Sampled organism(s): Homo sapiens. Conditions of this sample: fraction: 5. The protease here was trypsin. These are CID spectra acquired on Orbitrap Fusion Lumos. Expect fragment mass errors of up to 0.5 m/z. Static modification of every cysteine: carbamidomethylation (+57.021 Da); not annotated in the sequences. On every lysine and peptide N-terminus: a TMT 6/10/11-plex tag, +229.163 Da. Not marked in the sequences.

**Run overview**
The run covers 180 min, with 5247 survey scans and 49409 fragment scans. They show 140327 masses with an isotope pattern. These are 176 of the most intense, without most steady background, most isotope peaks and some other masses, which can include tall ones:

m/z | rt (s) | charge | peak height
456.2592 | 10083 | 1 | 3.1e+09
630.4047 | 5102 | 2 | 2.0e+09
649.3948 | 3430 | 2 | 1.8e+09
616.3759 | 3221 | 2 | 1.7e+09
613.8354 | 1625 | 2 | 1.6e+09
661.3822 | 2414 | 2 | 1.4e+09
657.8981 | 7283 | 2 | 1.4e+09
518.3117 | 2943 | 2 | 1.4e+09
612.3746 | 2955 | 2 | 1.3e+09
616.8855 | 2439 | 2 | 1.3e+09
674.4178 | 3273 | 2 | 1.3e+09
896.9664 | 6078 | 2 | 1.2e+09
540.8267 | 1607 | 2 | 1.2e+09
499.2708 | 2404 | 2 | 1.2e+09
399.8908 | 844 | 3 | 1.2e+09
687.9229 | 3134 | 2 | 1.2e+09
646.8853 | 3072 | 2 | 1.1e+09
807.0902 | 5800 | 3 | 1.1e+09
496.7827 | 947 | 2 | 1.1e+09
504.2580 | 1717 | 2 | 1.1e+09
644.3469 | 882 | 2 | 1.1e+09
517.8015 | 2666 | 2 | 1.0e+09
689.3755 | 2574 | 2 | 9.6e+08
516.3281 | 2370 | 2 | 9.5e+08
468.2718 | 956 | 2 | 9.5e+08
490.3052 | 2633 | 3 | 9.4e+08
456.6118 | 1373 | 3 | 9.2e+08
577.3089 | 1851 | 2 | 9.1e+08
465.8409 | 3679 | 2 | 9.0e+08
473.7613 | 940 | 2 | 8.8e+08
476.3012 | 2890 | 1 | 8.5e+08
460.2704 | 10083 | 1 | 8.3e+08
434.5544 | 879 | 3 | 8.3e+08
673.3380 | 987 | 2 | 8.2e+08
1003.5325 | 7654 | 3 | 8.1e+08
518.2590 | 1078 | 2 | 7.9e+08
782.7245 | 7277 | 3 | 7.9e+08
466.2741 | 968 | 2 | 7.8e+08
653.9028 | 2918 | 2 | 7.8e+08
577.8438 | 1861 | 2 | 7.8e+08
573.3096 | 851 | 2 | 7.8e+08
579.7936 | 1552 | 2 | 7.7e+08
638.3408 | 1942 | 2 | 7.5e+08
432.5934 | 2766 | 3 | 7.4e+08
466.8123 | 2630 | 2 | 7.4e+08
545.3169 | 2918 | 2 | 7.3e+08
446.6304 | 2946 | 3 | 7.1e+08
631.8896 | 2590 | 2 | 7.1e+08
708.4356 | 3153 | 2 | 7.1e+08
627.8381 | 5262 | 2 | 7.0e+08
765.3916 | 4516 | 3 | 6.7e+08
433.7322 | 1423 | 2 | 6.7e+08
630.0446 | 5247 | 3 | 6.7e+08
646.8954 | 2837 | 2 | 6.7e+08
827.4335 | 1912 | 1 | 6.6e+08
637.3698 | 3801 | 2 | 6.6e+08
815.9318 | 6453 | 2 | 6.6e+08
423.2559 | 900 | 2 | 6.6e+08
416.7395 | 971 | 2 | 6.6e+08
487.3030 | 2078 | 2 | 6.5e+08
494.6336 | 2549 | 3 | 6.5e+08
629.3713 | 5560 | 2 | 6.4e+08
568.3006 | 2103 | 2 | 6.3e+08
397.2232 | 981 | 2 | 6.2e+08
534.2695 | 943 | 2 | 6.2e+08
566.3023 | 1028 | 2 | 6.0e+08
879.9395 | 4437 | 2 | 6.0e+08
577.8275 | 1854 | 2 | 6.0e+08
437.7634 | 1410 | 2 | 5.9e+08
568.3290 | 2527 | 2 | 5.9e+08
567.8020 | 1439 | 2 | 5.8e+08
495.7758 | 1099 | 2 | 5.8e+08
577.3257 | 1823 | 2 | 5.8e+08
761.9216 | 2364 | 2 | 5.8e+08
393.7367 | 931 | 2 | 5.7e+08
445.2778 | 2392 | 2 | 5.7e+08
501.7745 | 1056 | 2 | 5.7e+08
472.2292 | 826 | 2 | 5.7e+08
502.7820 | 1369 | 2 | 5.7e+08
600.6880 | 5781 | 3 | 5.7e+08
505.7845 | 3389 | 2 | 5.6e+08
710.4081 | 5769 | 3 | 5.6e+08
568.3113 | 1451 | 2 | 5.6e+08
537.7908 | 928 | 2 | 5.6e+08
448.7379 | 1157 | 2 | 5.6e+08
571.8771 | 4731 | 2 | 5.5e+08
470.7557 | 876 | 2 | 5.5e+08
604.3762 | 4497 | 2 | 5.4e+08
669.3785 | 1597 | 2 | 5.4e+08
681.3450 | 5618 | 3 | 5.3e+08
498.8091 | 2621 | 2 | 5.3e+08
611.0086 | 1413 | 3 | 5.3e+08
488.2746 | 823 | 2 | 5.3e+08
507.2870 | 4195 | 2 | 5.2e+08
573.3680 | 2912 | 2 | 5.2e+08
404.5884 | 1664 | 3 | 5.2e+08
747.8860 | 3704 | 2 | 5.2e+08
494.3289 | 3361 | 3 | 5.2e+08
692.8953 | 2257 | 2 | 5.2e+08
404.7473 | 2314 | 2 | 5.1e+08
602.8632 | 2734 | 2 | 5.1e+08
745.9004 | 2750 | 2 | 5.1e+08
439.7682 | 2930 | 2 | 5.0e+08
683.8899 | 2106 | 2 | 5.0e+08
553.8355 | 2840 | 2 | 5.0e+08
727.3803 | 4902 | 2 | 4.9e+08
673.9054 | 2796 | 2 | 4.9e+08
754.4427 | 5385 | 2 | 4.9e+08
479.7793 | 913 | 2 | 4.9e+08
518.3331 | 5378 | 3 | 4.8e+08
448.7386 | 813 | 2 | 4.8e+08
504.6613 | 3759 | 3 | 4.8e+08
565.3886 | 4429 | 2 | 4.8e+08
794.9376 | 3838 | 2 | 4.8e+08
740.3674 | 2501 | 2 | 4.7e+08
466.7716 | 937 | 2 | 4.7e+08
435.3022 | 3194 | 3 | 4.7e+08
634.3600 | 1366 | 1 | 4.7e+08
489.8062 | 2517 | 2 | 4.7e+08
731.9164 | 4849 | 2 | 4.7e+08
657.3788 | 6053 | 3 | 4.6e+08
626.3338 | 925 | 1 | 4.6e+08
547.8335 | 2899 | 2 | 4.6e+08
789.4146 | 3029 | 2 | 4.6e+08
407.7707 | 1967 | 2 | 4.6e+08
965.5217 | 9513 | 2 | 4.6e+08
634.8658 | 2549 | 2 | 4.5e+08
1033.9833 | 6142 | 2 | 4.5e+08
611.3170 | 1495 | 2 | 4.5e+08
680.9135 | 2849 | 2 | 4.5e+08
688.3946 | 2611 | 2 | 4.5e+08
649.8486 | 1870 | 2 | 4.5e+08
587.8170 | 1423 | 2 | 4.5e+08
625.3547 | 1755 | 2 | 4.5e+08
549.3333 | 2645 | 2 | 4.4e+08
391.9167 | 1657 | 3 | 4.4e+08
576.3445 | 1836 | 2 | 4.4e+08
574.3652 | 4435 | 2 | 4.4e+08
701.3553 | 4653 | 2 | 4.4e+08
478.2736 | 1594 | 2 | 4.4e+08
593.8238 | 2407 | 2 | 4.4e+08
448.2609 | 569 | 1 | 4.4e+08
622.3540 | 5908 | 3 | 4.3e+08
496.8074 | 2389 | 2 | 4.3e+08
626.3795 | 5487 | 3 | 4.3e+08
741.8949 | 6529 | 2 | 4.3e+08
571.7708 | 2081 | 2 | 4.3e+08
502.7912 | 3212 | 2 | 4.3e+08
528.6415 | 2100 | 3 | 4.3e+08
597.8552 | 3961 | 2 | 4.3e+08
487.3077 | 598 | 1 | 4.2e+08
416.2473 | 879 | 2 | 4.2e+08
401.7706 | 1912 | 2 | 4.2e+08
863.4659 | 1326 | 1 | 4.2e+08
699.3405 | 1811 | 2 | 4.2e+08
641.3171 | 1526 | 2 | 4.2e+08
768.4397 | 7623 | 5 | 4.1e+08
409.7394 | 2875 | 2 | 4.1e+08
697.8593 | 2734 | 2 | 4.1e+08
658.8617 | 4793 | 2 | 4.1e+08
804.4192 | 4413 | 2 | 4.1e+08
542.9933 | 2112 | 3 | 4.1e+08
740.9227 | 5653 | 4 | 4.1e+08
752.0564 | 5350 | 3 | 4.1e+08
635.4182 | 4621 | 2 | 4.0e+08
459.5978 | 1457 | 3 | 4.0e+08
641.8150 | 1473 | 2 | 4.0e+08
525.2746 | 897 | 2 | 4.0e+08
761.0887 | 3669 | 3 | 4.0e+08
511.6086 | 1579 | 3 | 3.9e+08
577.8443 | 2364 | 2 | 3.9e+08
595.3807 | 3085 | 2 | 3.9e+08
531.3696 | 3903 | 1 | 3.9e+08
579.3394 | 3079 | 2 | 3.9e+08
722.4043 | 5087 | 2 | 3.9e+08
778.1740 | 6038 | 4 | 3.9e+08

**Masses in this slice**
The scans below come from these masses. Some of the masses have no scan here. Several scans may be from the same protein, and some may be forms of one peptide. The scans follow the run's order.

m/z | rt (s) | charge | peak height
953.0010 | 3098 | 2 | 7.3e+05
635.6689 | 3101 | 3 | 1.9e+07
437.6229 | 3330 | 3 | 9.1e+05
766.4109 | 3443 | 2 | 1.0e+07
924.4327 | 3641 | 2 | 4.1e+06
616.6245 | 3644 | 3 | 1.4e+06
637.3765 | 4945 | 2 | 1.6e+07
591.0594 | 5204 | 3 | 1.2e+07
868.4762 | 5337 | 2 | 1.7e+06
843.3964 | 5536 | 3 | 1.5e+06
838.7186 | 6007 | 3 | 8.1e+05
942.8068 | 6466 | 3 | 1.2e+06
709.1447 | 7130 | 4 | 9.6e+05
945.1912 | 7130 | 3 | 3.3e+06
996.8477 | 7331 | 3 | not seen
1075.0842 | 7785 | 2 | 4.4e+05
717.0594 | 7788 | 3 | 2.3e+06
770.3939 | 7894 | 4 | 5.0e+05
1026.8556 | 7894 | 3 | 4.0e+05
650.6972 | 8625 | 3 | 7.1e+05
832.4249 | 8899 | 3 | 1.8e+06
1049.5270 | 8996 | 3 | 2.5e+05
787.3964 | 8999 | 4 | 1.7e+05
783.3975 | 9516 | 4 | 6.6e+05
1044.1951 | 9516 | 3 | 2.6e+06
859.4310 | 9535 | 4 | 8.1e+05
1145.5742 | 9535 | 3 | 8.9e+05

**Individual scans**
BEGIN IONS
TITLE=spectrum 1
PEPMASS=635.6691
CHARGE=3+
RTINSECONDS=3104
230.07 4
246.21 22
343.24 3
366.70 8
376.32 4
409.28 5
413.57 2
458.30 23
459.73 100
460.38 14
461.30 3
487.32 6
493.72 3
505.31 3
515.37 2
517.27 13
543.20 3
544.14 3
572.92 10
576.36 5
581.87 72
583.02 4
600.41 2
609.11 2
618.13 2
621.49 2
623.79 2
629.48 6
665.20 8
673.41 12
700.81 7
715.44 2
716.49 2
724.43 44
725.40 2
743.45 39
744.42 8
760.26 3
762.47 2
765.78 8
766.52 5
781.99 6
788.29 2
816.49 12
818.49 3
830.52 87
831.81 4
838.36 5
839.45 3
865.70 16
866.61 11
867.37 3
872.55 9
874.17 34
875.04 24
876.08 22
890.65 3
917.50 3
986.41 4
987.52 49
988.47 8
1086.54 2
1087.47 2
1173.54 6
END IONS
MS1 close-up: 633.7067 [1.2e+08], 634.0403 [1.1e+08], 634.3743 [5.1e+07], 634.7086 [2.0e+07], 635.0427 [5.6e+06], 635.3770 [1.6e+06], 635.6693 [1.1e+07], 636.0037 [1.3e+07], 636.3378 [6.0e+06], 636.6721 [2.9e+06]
Sequence: LDGLDEDGEKEAR
Confidence: 99%
Fragment ions: 459.73: y6++; 830.52: b11++; 581.87: y8++; 987.52: b7+; 724.43: y11++; 743.45: b5+; 458.30: b2+; 246.21: y2+; 865.70: b12++; 517.27: y7++; 572.92: y8-H2O++; 872.55: b6+; 988.47: b7+ iso1; 744.42: b5+ iso1; 781.99: y12++; 487.32: a3+; 1173.54: b9+; 343.24: b1+; 515.37: b3+; 600.41: a4+

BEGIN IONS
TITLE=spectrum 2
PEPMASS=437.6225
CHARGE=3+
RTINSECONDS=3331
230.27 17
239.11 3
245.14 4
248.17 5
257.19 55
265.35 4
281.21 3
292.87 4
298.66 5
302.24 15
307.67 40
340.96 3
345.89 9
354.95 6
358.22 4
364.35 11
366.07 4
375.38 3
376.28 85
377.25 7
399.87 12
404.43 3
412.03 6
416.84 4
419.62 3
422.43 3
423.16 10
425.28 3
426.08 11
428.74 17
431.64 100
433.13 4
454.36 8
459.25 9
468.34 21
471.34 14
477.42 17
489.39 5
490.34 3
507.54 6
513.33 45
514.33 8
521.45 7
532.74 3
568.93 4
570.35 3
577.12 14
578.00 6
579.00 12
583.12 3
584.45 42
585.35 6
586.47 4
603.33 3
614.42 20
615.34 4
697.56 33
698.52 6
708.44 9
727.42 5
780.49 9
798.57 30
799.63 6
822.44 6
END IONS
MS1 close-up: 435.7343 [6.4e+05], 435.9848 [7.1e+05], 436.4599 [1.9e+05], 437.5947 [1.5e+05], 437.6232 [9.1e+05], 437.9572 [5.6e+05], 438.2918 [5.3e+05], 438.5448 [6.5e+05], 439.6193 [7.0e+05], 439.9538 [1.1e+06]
Sequence: QLLLTHK
Confidence: 50%
Close rivals: QLIITHK - 50%
Fragment ions, assuming the first: 431.64: precursor-H2O+++; 376.28: y1+; 257.19: y2++; 513.33: y2+; 584.45: b3+; 307.67: y3++; 697.56: b4+; 798.57: b5+; 468.34: b6++ or y6-H2O++; 614.42: y3+; 477.42: y6++; 471.34: b2+; 399.87: b5++; 364.35: y4++; 514.33: y2+ iso1; 454.36: b2-NH3+; 377.25: y1+ iso1; 585.35: b3+ iso1; 799.63: b5+ iso1; 698.52: b4+ iso1; 727.42: y4+; 615.34: y3+ iso1; 358.22: b1+

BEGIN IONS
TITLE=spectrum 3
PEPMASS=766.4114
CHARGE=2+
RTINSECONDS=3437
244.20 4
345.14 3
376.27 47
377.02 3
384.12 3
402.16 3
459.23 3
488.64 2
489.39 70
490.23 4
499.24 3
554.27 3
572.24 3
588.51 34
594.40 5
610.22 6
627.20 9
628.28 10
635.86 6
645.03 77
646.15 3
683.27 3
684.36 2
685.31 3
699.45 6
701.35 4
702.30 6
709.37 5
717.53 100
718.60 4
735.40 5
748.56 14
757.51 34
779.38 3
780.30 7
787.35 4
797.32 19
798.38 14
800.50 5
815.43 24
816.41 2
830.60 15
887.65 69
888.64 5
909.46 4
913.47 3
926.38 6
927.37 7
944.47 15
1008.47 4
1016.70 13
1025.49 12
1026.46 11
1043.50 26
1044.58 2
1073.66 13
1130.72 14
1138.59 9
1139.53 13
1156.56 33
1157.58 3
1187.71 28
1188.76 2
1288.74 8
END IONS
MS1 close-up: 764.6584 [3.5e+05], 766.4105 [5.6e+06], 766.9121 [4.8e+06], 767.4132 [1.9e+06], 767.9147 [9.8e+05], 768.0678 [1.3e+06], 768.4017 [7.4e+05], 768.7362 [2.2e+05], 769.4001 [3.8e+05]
Sequence: no peptide assigned

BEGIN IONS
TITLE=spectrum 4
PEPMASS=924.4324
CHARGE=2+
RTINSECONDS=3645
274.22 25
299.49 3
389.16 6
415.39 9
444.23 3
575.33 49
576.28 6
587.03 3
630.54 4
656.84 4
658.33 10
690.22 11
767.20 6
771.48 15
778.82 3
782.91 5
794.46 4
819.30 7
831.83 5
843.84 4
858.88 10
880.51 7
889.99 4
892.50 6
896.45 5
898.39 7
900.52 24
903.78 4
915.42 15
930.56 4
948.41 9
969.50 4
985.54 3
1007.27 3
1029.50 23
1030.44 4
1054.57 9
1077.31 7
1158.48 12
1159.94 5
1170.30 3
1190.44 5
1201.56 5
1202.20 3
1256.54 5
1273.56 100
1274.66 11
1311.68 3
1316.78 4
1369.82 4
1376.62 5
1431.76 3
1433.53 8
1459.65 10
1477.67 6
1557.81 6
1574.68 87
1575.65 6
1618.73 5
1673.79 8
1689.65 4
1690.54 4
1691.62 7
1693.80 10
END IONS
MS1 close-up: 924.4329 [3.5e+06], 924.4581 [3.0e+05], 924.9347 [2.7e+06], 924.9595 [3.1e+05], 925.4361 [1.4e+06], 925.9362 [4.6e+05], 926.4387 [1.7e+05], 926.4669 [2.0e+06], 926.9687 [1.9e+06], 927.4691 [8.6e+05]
Sequence: GQGWLEEEDGEDVR
Confidence: 99%
Fragment ions: 1273.56: b9+; 1574.68: b12+; 575.33: y5+; 274.22: y2+; 900.52: b6+; 1029.50: b7+; 771.48: b5+; 915.42: precursor-H2O++; 1158.48: b8+; 1274.66: b9+ iso1; 690.22: y6+; 658.33: b4+; 1459.65: b11+; 415.39: b2+; 948.41: y8+; 1433.53: y12+; 1673.79: b13+; 819.30: y7+; 1077.31: y9+; 1575.65: b12+ iso1; 389.16: y3+; 576.28: y5+ iso1; 1190.44: y10+; 1256.54: b9-NH3+; 1376.62: y11+; 1030.44: b7+ iso1; 444.23: a3+

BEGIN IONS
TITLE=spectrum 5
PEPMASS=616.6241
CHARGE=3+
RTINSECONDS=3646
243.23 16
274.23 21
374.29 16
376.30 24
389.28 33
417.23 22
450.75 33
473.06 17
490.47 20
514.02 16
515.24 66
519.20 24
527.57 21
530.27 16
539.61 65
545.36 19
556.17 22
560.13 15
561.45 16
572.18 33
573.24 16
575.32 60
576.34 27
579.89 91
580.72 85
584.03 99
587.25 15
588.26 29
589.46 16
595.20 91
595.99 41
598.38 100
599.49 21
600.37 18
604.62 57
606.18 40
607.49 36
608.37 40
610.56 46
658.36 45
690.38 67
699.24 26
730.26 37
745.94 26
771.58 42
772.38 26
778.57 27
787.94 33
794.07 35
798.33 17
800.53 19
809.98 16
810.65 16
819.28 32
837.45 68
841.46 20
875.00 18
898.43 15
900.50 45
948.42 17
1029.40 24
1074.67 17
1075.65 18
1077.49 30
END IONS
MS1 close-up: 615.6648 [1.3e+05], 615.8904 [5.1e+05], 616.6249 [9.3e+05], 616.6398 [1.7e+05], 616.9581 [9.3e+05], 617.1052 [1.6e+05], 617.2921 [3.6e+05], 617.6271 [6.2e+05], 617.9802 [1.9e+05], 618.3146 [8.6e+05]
The same neutral mass as scan 4, in a different charge state and at about the same time. The peaks in common include scan 4's b6+, y2+, y3+, y5+, y6+, y7+, y8+ and y9+.
Sequence: GQGWLEEEDGEDVR
Confidence: 99%
Fragment ions: 579.89: b8++; 837.45: b13++; 690.38: y6+; 515.24: b7++; 539.61: y9++; 575.32: y5+; 658.36: b4+; 900.50: b6+; 771.58: b5+; 730.26: b11++; 787.94: b12++; 389.28: y3+; 819.28: y7+; 1077.49: y9+; 576.34: y5+ iso1; 274.23: y2+; 948.42: y8+; 530.27: y9-H2O++

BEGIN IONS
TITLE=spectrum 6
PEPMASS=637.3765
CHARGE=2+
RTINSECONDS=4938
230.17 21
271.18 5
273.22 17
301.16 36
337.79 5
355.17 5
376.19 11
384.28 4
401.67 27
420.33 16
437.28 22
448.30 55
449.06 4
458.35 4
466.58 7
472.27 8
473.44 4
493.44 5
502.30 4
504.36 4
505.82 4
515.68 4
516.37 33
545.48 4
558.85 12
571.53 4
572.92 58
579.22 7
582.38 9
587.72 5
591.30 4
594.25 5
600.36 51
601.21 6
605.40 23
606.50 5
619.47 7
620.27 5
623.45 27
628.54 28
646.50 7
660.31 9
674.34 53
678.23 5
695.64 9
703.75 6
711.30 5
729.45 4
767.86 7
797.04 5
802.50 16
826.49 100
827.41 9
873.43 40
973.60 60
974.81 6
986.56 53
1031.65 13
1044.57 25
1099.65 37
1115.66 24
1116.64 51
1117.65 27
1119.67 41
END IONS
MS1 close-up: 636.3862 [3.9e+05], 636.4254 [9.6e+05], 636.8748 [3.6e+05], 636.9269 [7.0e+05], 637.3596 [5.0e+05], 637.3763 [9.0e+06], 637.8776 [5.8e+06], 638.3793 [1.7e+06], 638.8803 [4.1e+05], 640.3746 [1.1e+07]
Sequence: AFPEQALLR
Confidence: 99%
Fragment ions: 826.49: y7+; 973.60: y8+; 448.30: b2+; 986.56: b7+; 674.34: b4+; 600.36: y5+; 873.43: b6+; 1099.65: b8+; 301.16: b1+; 628.54: precursor-H2O++; 273.22: a1+; 420.33: a2+; 802.50: b5+; 582.38: y5-H2O+; 827.41: y7+ iso1; 472.27: y4+; 601.21: y5+ iso1; 271.18: y2-NH3+; 384.28: y3-NH3+; 545.48: b3+; 729.45: y6+

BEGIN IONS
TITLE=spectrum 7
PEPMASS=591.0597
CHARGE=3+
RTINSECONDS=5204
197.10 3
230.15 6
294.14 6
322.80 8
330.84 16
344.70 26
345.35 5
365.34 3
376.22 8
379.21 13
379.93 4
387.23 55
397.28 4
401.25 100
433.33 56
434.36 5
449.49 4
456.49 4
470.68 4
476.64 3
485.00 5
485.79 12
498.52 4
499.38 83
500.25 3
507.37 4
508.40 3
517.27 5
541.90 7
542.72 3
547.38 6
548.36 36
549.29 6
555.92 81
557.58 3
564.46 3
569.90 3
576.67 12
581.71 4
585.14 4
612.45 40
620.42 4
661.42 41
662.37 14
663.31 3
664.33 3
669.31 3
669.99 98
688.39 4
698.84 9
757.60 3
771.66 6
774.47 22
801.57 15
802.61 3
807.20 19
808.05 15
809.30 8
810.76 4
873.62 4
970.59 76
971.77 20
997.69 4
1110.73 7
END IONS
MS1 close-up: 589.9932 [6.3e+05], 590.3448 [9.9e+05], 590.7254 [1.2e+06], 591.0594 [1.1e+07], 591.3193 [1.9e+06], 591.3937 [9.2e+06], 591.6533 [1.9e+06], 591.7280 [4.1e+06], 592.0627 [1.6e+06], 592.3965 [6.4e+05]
Sequence: KTIPVILDGK
Confidence: 99%
Fragment ions: 401.25: b3++; 669.99: b8++; 499.38: b5++; 555.92: b6++; 970.59: y7+; 433.33: y2+; 661.42: y4+; 612.45: b7++; 548.36: y3+; 344.70: b2++; 774.47: y5+; 971.77: y7+ iso1; 801.57: b3+; 662.37: y4+ iso1; 379.21: y5-NH3++ or y5-H2O++; 485.79: y7++; 698.84: b9++; 376.22: y1+; 1110.73: b6+; 549.29: y3+ iso1; 434.36: y2+ iso1; 873.62: y6+; 688.39: b2+; 997.69: b5+; 802.61: b3+ iso1

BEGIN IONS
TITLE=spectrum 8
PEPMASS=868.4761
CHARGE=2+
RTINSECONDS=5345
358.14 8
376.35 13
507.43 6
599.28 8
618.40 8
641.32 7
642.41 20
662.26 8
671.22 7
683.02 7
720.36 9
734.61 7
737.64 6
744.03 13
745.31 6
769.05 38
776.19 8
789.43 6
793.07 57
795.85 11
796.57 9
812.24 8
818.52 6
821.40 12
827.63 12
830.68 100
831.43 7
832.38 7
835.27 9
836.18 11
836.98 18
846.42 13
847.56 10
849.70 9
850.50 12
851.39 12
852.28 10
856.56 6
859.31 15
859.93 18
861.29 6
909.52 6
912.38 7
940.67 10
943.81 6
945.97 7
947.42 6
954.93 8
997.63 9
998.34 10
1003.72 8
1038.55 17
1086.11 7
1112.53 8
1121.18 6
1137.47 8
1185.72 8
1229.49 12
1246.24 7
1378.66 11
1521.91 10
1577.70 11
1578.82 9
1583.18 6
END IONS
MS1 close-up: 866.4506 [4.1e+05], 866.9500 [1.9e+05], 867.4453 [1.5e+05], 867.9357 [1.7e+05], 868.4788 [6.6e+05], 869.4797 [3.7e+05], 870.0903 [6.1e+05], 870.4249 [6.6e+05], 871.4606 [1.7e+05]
Sequence: QLQVELCEMK
Confidence: 99%
Fragment ions: 1038.55: y6+; 859.31: precursor-H2O++; 376.35: y1+; 827.63: b5+; 1229.49: b8+; 1378.66: y9+; 940.67: b6+; 796.57: y4+; 599.28: b3+; 1137.47: y7+; 358.14: b1+; 618.40: y3-H2O+; 507.43: y2+; 909.52: y5+

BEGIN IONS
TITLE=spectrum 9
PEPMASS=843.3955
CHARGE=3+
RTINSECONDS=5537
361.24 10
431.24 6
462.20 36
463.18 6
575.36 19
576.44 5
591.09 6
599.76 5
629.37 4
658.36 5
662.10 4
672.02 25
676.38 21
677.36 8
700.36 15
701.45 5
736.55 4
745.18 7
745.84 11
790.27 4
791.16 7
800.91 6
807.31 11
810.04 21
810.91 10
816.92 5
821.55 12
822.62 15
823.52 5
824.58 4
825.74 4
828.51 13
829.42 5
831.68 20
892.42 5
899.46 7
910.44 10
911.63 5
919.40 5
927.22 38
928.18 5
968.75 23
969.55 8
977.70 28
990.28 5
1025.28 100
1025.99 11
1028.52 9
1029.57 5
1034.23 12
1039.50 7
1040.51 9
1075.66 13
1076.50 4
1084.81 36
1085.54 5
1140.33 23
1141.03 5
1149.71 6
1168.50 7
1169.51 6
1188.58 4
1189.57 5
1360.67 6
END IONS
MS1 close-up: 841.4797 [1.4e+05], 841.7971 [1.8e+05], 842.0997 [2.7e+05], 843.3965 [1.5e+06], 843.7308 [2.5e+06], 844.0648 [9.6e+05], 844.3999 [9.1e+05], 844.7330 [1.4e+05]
Sequence: none found

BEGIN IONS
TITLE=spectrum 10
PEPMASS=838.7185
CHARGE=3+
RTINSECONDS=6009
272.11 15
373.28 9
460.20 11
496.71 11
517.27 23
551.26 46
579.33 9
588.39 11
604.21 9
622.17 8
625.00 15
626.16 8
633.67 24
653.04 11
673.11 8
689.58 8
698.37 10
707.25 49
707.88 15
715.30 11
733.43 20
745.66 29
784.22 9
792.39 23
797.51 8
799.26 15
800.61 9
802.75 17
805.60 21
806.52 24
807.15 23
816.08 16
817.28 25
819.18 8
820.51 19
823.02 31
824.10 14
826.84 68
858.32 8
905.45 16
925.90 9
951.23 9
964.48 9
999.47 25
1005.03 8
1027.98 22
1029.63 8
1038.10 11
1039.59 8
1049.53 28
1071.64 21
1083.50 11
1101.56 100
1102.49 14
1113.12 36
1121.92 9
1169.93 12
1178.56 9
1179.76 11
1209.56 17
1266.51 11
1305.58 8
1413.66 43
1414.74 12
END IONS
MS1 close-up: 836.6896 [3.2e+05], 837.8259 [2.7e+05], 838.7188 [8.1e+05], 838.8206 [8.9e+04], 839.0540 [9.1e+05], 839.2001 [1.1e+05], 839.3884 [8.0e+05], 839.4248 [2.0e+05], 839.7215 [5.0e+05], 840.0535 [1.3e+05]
Sequence: CECLSGLCGFPVCEVGSTPR
Confidence: 99%
Fragment ions: 1101.56: y10+; 707.25: b10++; 551.26: y10++; 1413.66: b10+; 1113.12: b18-H2O++; 1049.53: b7+; 999.47: b15++; 517.27: y5+; 792.39: b4+; 1027.98: b16++; 1071.64: b17++; 805.60: b12++; 733.43: y13++; 1209.56: b8+; 905.45: y8+; 625.00: y11++; 272.11: y2+; 1102.49: y10+ iso1; 1414.74: b10+ iso1; 1266.51: b9+; 460.20: y4+; 698.37: b10-H2O++; 373.28: y3+; 1305.58: y12+

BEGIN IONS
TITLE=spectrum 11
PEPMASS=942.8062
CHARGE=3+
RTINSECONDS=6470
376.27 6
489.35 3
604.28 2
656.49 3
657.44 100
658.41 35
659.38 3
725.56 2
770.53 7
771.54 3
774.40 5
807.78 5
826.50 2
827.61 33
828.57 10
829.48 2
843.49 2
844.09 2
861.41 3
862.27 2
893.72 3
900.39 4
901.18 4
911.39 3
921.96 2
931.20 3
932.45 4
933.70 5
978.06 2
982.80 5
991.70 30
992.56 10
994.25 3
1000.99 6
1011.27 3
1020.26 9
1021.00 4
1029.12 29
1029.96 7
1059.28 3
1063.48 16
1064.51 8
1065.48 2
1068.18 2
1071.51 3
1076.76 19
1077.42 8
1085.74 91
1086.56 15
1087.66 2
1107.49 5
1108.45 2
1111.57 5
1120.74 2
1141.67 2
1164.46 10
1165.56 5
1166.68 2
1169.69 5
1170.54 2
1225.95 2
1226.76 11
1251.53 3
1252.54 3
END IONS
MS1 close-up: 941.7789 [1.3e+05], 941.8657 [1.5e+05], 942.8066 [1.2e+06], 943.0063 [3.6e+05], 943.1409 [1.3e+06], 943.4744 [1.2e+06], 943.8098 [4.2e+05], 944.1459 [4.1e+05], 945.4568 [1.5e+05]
Sequence: QDMEQAMTSSEM[Oxidation]ANSLGLPALK
Confidence: 98%
Fragment ions: 657.44: y4+; 1085.74: b18++; 658.41: y4+ iso1; 827.61: y6+; 991.70: b16-H2O++; 1029.12: b17++; 1076.76: b18-H2O++; 1063.48: b7+; 828.57: y6+ iso1; 1164.46: b8+; 1020.26: b17-H2O++; 1064.51: b7+ iso1; 770.53: y5+; 376.27: y1+; 1165.56: b8+ iso1; 807.78: b12++; 900.39: b14++; 932.45: b6+; 489.35: y2+; 1251.53: b9+; 861.41: b5+; 771.54: y5+ iso1; 604.28: b3+; 1141.67: y9+; 862.27: b5+ iso1

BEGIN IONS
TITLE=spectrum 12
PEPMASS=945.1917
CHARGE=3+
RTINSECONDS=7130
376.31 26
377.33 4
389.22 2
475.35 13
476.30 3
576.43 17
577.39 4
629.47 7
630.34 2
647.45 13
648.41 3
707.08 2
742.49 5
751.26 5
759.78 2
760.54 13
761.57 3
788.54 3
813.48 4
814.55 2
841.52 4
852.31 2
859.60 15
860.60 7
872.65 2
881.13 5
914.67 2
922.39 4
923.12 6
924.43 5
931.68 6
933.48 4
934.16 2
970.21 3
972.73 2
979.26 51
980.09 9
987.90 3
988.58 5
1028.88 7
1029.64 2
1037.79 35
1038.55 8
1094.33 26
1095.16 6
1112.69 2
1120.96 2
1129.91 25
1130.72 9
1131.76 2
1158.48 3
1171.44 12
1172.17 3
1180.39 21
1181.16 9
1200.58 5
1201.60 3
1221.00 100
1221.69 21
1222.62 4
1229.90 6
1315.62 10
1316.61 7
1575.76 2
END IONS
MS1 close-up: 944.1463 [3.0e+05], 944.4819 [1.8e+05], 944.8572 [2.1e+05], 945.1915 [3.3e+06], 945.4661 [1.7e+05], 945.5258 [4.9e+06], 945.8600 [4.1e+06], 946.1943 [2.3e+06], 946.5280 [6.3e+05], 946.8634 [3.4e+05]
Sequence: VLNGTVEEEDPYQGTIVLATVK
Confidence: 99%
Fragment ions: 1221.00: b21-H2O++; 979.26: b16-H2O++; 1037.79: b17++; 376.31: y1+; 1094.33: b18++; 1129.91: b19++; 1180.39: b20++; 576.43: y3+; 859.60: y6+; 760.54: y5+; 475.35: y2+; 647.45: y4+; 1171.44: b20-H2O++; 1315.62: b10+; 1130.72: y9+; 860.60: y6+ iso1; 1316.61: b10+ iso1; 629.47: y4-H2O+; 1229.90: b21++; 931.68: b15++; 742.49: y5-H2O+; 1200.58: b9+; 881.13: b14++; 577.39: y3+ iso1; 813.48: b6+; 841.52: y6-H2O+; 377.33: y1+ iso1; 761.57: y5+ iso1; 648.41: y4+ iso1; 476.30: y2+ iso1; 1201.60: b9+ iso1; 788.54: b12++; 814.55: b6+ iso1; 630.34: y4-H2O+ iso1; 707.08: b11++; 972.73: y7+; 1575.76: b12+; 1131.76: y9+ iso1

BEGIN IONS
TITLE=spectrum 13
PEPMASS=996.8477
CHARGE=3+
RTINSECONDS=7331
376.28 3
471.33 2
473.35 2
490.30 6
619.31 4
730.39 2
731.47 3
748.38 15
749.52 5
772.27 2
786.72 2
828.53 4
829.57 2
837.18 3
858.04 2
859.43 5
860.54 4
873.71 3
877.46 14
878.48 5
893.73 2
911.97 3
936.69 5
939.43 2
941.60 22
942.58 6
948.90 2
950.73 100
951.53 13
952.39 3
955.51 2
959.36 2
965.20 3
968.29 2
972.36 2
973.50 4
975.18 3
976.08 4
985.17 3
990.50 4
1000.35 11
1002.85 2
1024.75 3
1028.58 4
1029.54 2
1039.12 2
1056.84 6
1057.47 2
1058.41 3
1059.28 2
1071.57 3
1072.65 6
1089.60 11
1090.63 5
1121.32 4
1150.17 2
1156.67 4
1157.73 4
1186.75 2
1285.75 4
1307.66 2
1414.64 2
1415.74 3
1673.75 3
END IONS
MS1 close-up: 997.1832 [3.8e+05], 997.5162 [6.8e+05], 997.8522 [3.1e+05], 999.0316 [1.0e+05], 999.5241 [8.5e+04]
Sequence: ELENLLSQEEEENIVLEEENK
Confidence: 99%
Fragment ions: 950.73: b14++; 941.60: b6+ or b14-H2O++; 748.38: y4+; 877.46: y5+; 1089.60: y7+; 1000.35: b15++; 490.30: y2+; 1090.63: y7+ iso1; 859.43: y5-H2O+; 878.48: y5+ iso1; 749.52: y4+ iso1; 828.53: b5+; 1028.58: b7+; 1156.67: b8+; 1285.75: b9+; 973.50: y6-NH3+; 619.31: y3+; 990.50: y6+; 1121.32: b17++; 731.47: y4-NH3+; 1071.57: y7-H2O+; 376.28: y1+; 473.35: y2-NH3+; 1029.54: b7+ iso1; 1414.64: b10+; 829.57: b5+ iso1

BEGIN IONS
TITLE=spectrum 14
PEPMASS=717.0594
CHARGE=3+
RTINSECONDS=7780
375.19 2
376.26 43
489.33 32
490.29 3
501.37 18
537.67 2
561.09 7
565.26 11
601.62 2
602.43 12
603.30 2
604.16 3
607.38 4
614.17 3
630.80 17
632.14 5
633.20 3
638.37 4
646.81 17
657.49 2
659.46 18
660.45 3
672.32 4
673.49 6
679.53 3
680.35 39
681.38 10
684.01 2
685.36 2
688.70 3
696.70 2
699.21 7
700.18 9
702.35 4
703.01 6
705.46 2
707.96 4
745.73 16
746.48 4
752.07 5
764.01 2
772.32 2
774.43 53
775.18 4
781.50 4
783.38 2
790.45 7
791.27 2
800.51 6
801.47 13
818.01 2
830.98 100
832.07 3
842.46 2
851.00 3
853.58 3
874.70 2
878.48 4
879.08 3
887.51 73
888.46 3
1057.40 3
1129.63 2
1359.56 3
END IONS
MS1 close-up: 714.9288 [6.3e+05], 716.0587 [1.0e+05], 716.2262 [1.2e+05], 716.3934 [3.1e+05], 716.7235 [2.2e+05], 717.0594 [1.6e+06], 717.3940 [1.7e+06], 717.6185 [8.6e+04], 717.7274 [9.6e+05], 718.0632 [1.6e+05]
Sequence: ESGPLESEAMVMGILK
Confidence: 99%
Fragment ions: 830.98: b14++; 887.51: b15++; 774.43: b13++; 376.26: y1+; 680.35: b11++; 489.33: y2+; 659.46: y4+; 630.80: b10++; 745.73: b12++; 602.43: y3+; 565.26: b9++; 790.45: y5+; 878.48: b15-H2O++; 490.29: y2+ iso1; 1359.56: b11+; 660.45: y4+ iso1; 842.46: b6+; 685.36: a5+; 603.30: y3+ iso1; 791.27: y5+ iso1; 1129.63: b9+

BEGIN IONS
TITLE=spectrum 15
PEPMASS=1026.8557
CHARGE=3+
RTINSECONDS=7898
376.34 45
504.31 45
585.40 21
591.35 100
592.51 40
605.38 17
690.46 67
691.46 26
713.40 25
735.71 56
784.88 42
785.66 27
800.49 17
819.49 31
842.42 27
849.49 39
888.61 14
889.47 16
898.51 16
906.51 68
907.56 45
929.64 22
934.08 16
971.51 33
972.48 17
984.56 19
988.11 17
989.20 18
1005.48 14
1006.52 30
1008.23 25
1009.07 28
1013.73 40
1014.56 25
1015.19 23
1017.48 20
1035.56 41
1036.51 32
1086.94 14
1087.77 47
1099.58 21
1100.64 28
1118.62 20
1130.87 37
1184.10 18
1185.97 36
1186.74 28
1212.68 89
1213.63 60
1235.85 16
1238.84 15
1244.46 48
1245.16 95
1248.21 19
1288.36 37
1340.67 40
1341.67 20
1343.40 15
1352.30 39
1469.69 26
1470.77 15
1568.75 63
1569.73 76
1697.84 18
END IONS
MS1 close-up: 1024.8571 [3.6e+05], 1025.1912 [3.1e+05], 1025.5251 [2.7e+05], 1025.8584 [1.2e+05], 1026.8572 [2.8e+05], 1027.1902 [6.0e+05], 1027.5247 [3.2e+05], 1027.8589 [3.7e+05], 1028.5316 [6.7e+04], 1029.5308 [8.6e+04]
Sequence: ELIQEEQIQEVECSVESEVSQK
Confidence: 99%
Fragment ions: 591.35: y3+; 1212.68: b8+; 1569.73: b11+ iso1; 906.51: y6+; 690.46: y4+; 1568.75: b11+; 1213.63: b8+ iso1; 1244.46: b19++; 504.31: y2+; 907.56: y6+ iso1; 376.34: y1+; 784.88: b11++; 1035.56: y7+; 1013.73: b15-H2O++; 592.51: y3+ iso1; 1340.67: b9+; 849.49: b12++; 1352.30: b21++; 1130.87: b17++; 1288.36: b20++; 1185.97: b18-H2O++; 971.51: b6+; 1036.51: y7+ iso1; 819.49: y5+; 842.42: b5+; 691.46: y4+ iso1; 1469.69: b10+; 713.40: b4+; 929.64: b13++; 1099.58: b7+; 585.40: b3+; 1341.67: b9+ iso1; 1017.48: y7-H2O+; 1697.84: b12+; 972.48: b6+ iso1; 1235.85: b19-H2O++; 934.08: y14++; 889.47: y6-NH3+; 1343.40: b21-H2O++; 1470.77: b10+ iso1; 1086.94: b16++

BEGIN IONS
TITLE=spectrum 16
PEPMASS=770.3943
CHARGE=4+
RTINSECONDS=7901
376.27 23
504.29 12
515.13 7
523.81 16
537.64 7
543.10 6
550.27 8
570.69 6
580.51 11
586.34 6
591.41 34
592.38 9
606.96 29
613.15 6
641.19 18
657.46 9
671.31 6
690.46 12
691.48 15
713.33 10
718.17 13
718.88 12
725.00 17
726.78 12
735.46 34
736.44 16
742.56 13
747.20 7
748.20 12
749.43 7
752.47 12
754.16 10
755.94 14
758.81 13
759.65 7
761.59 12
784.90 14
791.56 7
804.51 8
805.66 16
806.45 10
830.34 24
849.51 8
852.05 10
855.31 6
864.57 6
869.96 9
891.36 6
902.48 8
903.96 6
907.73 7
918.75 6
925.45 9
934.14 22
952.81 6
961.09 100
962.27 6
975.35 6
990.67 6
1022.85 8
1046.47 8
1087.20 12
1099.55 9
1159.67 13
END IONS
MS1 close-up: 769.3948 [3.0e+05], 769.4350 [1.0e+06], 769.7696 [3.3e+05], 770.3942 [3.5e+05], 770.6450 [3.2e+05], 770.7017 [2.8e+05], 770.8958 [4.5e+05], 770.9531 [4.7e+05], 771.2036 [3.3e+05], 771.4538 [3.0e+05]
Same neutral mass as scan 15, in a different charge state and at about the same time. The peaks in common include scan 15's b11++, b12++, b16++, y1+, y2+, y3+, y4+ and y14++.
Sequence: ELIQEEQIQEVECSVESEVSQK
Confidence: 99%
Fragment ions: 735.46: b10++; 591.41: y3+; 376.27: y1+; 934.14: y14++; 805.66: y12++; 691.48: y10++; 755.94: y11++; 784.90: b11++; 1087.20: b16++; 690.46: y4+; 504.29: y2+; 713.33: b4+; 592.38: y3+ iso1; 869.96: y13++; 1099.55: b7+; 849.51: b12++; 990.67: y15++

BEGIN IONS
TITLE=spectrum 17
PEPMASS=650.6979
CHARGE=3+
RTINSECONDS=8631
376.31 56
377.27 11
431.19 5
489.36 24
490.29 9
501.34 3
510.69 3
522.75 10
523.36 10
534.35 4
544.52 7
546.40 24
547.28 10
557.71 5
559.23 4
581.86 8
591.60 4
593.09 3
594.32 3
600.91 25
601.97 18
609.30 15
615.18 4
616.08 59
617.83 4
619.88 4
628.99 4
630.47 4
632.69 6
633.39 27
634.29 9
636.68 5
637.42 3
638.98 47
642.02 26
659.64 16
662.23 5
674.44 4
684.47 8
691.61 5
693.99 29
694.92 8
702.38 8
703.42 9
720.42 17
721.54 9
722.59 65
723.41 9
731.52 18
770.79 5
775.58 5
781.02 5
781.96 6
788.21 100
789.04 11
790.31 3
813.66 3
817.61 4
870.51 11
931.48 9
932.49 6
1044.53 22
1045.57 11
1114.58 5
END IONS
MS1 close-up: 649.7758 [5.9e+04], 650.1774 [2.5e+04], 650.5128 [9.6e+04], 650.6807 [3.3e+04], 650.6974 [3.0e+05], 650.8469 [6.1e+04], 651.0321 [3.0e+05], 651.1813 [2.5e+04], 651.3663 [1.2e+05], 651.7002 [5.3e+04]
Sequence: MENVLDLWSSGLK
Confidence: 99%
Fragment ions: 788.21: b12++; 616.08: b8++; 376.31: y1+; 693.99: b10-H2O++; 633.39: y4+; 489.36: y2+; 546.40: y3+; 1044.53: b7+; 731.52: b11++; 720.42: y5+; 659.64: b9++; 1045.57: b7+ iso1; 377.27: y1+ iso1; 547.28: y3+ iso1; 522.75: b7++; 721.54: y5+ iso1; 703.42: b4+ or y5-NH3+; 634.29: y4+ iso1; 931.48: b6+; 702.38: y5-H2O+; 932.49: b6+ iso1

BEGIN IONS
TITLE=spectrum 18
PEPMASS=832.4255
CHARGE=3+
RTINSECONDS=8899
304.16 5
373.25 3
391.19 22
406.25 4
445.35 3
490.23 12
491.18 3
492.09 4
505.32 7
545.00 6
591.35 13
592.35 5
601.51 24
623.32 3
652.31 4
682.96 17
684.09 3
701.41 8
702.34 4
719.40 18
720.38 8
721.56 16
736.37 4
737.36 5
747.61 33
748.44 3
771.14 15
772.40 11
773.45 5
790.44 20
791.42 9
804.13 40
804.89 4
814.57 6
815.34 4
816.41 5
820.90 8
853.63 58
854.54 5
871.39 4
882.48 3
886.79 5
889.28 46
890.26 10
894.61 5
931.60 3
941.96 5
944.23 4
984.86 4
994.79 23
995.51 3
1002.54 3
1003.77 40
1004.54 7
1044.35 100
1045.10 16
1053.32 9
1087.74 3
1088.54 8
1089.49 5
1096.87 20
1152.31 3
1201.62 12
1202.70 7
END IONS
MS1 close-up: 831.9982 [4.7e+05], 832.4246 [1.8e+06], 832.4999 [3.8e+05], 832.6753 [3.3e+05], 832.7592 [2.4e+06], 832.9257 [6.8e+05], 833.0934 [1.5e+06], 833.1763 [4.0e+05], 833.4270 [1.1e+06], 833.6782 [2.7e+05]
Sequence: TWDQEAQIYELVAQTVSER
Confidence: 99%
Fragment ions: 1044.35: b16-H2O++; 853.63: b12++; 889.28: b13++; 804.13: y14++ or b11++; 1003.77: b15++; 747.61: b10++; 601.51: b8++; 994.79: b15-H2O++; 391.19: y3+; 790.44: y7+; 1096.87: b17++; 719.40: y6+; 682.96: b9++; 591.35: y5+; 490.23: y4+; 1201.62: b8+; 772.40: y7-H2O+; 791.42: y7+ iso1; 1053.32: b16++; 1088.54: b7+; 720.38: y6+ iso1; 701.41: y6-H2O+; 1202.70: b8+ iso1; 1089.49: b7+ iso1; 592.35: y5+ iso1; 304.16: y2+; 1002.54: y9+; 491.18: y4+ iso1; 373.25: y3-H2O+

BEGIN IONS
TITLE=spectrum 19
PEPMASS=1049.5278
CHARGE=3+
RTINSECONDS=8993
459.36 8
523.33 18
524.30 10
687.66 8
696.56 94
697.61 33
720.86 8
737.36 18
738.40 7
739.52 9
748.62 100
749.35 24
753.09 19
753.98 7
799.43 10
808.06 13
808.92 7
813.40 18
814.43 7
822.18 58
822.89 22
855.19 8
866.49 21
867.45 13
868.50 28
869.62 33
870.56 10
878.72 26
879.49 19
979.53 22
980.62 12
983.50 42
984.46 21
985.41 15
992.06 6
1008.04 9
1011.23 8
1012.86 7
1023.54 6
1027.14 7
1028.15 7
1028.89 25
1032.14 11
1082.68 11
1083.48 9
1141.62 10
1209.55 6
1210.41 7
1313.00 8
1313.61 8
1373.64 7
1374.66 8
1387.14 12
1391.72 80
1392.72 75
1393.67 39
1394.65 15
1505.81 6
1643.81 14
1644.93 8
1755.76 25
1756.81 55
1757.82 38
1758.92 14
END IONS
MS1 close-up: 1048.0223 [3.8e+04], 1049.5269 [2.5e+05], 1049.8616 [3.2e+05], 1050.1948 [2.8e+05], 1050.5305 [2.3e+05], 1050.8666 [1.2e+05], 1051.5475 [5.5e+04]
Sequence: VFQTYDPEDNGFIPDSLLEDVM[Oxidation]K
Confidence: 90%
Fragment ions: 748.62: b11++; 696.56: y10++; 1391.72: y10+; 1392.72: y10+ iso1; 822.18: b12++; 983.50: b6+; 869.62: b13-H2O++; 868.50: b5+; 878.72: b13++; 1755.76: b13+; 979.53: y6+; 866.49: y5+; 753.09: y11++; 523.33: y2+; 737.36: y4+; 867.45: y5+ iso1; 980.62: y6+ iso1; 1082.68: y17++; 739.52: b11-H2O++; 1374.66: y10-NH3+; 855.19: y13++; 738.40: y4+ iso1; 1373.64: y10-H2O+; 1209.55: b8+

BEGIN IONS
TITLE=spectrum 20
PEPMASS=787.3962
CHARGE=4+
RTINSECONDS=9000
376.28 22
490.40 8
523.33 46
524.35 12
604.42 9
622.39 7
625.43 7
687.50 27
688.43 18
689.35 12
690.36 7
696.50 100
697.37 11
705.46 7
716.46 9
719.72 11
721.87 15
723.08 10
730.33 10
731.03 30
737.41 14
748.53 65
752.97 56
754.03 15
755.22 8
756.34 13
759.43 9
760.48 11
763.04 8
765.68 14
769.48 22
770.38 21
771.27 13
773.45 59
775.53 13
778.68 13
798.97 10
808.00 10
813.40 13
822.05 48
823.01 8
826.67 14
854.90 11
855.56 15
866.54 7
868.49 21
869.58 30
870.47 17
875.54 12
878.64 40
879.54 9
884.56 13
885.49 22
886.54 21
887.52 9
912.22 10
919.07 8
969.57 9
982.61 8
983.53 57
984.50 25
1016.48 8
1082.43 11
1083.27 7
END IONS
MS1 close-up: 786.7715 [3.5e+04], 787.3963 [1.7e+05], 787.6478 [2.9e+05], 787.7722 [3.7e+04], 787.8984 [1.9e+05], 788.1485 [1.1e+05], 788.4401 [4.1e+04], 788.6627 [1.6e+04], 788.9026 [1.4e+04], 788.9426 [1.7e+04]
The same neutral mass as scan 19, in a different charge state and at about the same time. The peaks in common include scan 19's b12++, b13++, y2+, y4+, y5+, y10++, y11++ and y13++.
Sequence: VFQTYDPEDNGFIPDSLLEDVM[Oxidation]K
Confidence: 99%
Fragment ions: 696.50: y10++; 748.53: b11++; 983.53: b6+; 752.97: y11++; 822.05: b12++; 523.33: y2+; 878.64: b13++; 869.58: b13-H2O++; 376.28: y1+; 868.49: b5+; 737.41: y4+; 826.67: y12++; 524.35: y2+ iso1; 854.90: y13++; 912.22: y14++; 969.57: y15++; 604.42: b3+; 490.40: y6++; 705.46: b4+; 622.39: y3+; 866.54: y5+

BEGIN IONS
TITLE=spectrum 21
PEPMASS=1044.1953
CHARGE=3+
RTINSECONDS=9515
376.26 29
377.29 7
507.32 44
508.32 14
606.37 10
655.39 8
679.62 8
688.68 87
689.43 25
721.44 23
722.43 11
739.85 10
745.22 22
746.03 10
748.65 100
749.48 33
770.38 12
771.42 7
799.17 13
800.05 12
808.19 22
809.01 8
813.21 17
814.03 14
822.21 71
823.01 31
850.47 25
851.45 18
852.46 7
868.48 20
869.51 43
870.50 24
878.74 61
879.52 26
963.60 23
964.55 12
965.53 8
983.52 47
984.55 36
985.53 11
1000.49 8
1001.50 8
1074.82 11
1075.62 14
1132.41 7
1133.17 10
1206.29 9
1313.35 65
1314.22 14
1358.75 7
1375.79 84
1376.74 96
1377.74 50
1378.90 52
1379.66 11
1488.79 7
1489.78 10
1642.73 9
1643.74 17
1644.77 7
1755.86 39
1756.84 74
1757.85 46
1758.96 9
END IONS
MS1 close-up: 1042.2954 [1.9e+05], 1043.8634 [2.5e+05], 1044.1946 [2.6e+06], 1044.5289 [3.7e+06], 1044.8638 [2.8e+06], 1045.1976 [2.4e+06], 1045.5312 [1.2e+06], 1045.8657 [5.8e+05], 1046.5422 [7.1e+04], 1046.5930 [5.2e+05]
Against scan 20, the neutral mass is about 15.99 Da lighter. Shared peaks include scan 20's b5+, b6+, b11++, b12++, b13++ and y1+. Moved by the same mass, divided by the ion's charge: scan 20's y2+ to 507.32, y3+ to 606.37, y4+ to 721.44, y5+ to 850.47, y10++ to 688.68.
Sequence: VFQTYDPEDNGFIPDSLLEDVMK
Confidence: 90%
Fragment ions: 748.65: b11++; 688.68: y10++; 1375.79: y10+; 822.21: b12++; 878.74: b13++; 983.52: b6+; 507.32: y2+; 869.51: b13-H2O++; 1755.86: b13+; 376.26: y1+; 850.47: y5+; 963.60: y6+; 721.44: y4+; 745.22: y11++; 868.48: b5+; 1075.62: b17-H2O++; 508.32: y2+ iso1; 964.55: y6+ iso1; 1074.82: y17++; 722.43: y4+ iso1; 606.37: y3+; 1642.73: b12+; 1358.75: y10-NH3+; 377.29: y1+ iso1; 1488.79: y11+

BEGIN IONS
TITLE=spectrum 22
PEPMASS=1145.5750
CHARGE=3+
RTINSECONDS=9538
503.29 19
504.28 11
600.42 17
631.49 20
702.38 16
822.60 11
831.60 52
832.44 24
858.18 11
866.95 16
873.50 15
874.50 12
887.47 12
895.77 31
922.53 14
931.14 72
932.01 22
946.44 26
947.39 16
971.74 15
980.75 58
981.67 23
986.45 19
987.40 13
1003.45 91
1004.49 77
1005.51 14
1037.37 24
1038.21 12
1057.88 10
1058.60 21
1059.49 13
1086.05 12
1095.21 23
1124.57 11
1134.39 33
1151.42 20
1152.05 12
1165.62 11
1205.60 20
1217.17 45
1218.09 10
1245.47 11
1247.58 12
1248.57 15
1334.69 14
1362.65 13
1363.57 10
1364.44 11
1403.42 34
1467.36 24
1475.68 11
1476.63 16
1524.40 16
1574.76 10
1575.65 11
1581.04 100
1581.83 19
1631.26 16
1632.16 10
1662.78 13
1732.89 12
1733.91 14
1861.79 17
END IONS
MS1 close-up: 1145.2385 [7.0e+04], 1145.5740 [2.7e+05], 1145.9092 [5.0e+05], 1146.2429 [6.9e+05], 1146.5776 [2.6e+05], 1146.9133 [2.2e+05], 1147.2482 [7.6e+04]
Sequence: GLSISGEGGAFEQQAAGAVLDLMGDEAQNLTR
Confidence: 99%
Fragment ions: 1003.45: y9+; 931.14: b18++; 980.75: b19++; 831.60: y7+ or b15++; 1134.39: y10+; 895.77: b17++; 946.44: y8+; 1037.37: b20++; 1058.60: b10+; 1151.42: b22++; 631.49: y5+; 1205.60: b11+; 986.45: y9-NH3+; 503.29: y4+; 600.42: b4+; 866.95: b16++; 1631.26: b31++; 702.38: y6+; 947.39: y8+ iso1; 971.74: b19-H2O++; 873.50: b7+; 1733.91: b16+ iso1; 1334.69: b12+; 987.40: y9-NH3+ iso1; 1059.49: b10+ iso1; 1362.65: y12+; 1247.58: y11+; 887.47: y17++; 1732.89: b16+; 1245.47: b24++; 1575.65: y14+ iso1; 1475.68: y13+; 1363.57: y12+ iso1; 1574.76: y14+

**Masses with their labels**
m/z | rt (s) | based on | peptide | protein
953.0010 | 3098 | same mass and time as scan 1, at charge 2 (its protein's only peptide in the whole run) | LDGLDEDGEKEAR | LRPAP1 (rests on one peptide)
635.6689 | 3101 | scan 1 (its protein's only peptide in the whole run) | LDGLDEDGEKEAR | LRPAP1 (rests on one peptide)
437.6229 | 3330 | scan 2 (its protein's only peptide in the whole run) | QLLLTHK (I or L uncertain) | CREB5 (or a close relative) (rests on one peptide)
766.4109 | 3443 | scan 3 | unknown | -
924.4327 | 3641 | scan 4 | GQGWLEEEDGEDVR | MYLK
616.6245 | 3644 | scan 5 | GQGWLEEEDGEDVR | MYLK
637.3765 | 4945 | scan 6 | AFPEQALLR | DIS3L2
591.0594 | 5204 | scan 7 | KTIPVILDGK | DDX54
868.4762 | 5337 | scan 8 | QLQVELCEMK | GOLGB1
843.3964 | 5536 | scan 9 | unknown | -
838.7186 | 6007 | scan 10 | CECLSGLCGFPVCEVGSTPR | CRIM1
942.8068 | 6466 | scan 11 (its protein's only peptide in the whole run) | QDMEQAMTSSEM[Oxidation]ANSLGLPALK | ARL1 (rests on one peptide)
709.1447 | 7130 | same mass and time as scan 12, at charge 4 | VLNGTVEEEDPYQGTIVLATVK | MTR
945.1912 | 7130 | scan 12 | VLNGTVEEEDPYQGTIVLATVK | MTR
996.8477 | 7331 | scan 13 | ELENLLSQEEEENIVLEEENK | GOLGB1
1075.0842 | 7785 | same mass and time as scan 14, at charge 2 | ESGPLESEAMVMGILK | DIS3L2
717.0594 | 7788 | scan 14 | ESGPLESEAMVMGILK | DIS3L2
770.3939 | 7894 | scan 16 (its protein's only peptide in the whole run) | ELIQEEQIQEVECSVESEVSQK | TAF1L (or a close relative) (rests on one peptide)
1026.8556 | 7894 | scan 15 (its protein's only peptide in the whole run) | ELIQEEQIQEVECSVESEVSQK | TAF1L (or a close relative) (rests on one peptide)
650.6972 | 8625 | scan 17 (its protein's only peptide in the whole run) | MENVLDLWSSGLK | POC5 (rests on one peptide)
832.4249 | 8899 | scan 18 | TWDQEAQIYELVAQTVSER | ARHGEF1
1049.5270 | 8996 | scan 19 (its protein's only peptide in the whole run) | VFQTYDPEDNGFIPDSLLEDVM[Oxidation]K | MINDY3 (rests on one peptide)
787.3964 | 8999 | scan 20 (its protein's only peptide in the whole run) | VFQTYDPEDNGFIPDSLLEDVM[Oxidation]K | MINDY3 (rests on one peptide)
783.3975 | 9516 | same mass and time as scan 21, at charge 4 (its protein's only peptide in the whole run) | VFQTYDPEDNGFIPDSLLEDVMK | MINDY3 (rests on one peptide)
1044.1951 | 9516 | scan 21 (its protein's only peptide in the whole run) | VFQTYDPEDNGFIPDSLLEDVMK | MINDY3 (rests on one peptide)
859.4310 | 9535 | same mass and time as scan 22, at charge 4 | GLSISGEGGAFEQQAAGAVLDLMGDEAQNLTR | DDX54
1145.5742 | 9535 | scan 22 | GLSISGEGGAFEQQAAGAVLDLMGDEAQNLTR | DDX54

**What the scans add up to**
- Scans 6 and 14: 2 peptides of DIS3-like exonuclease 2 (DIS3L2, Q8IYB7). These scans cover residues 600-608 and 764-779 of its 885 residues.
- Scans 7 and 22: 2 peptides of ATP-dependent RNA helicase DDX54 (DDX54, Q8TDD1). These scans cover residues 125-134 and 694-725 of its 881 residues.
- Scans 8 and 13: 2 peptides of Golgin subfamily B member 1 (GOLGB1, Q14789). These scans cover residues 1456-1465 and 2412-2432 of its 3259 residues.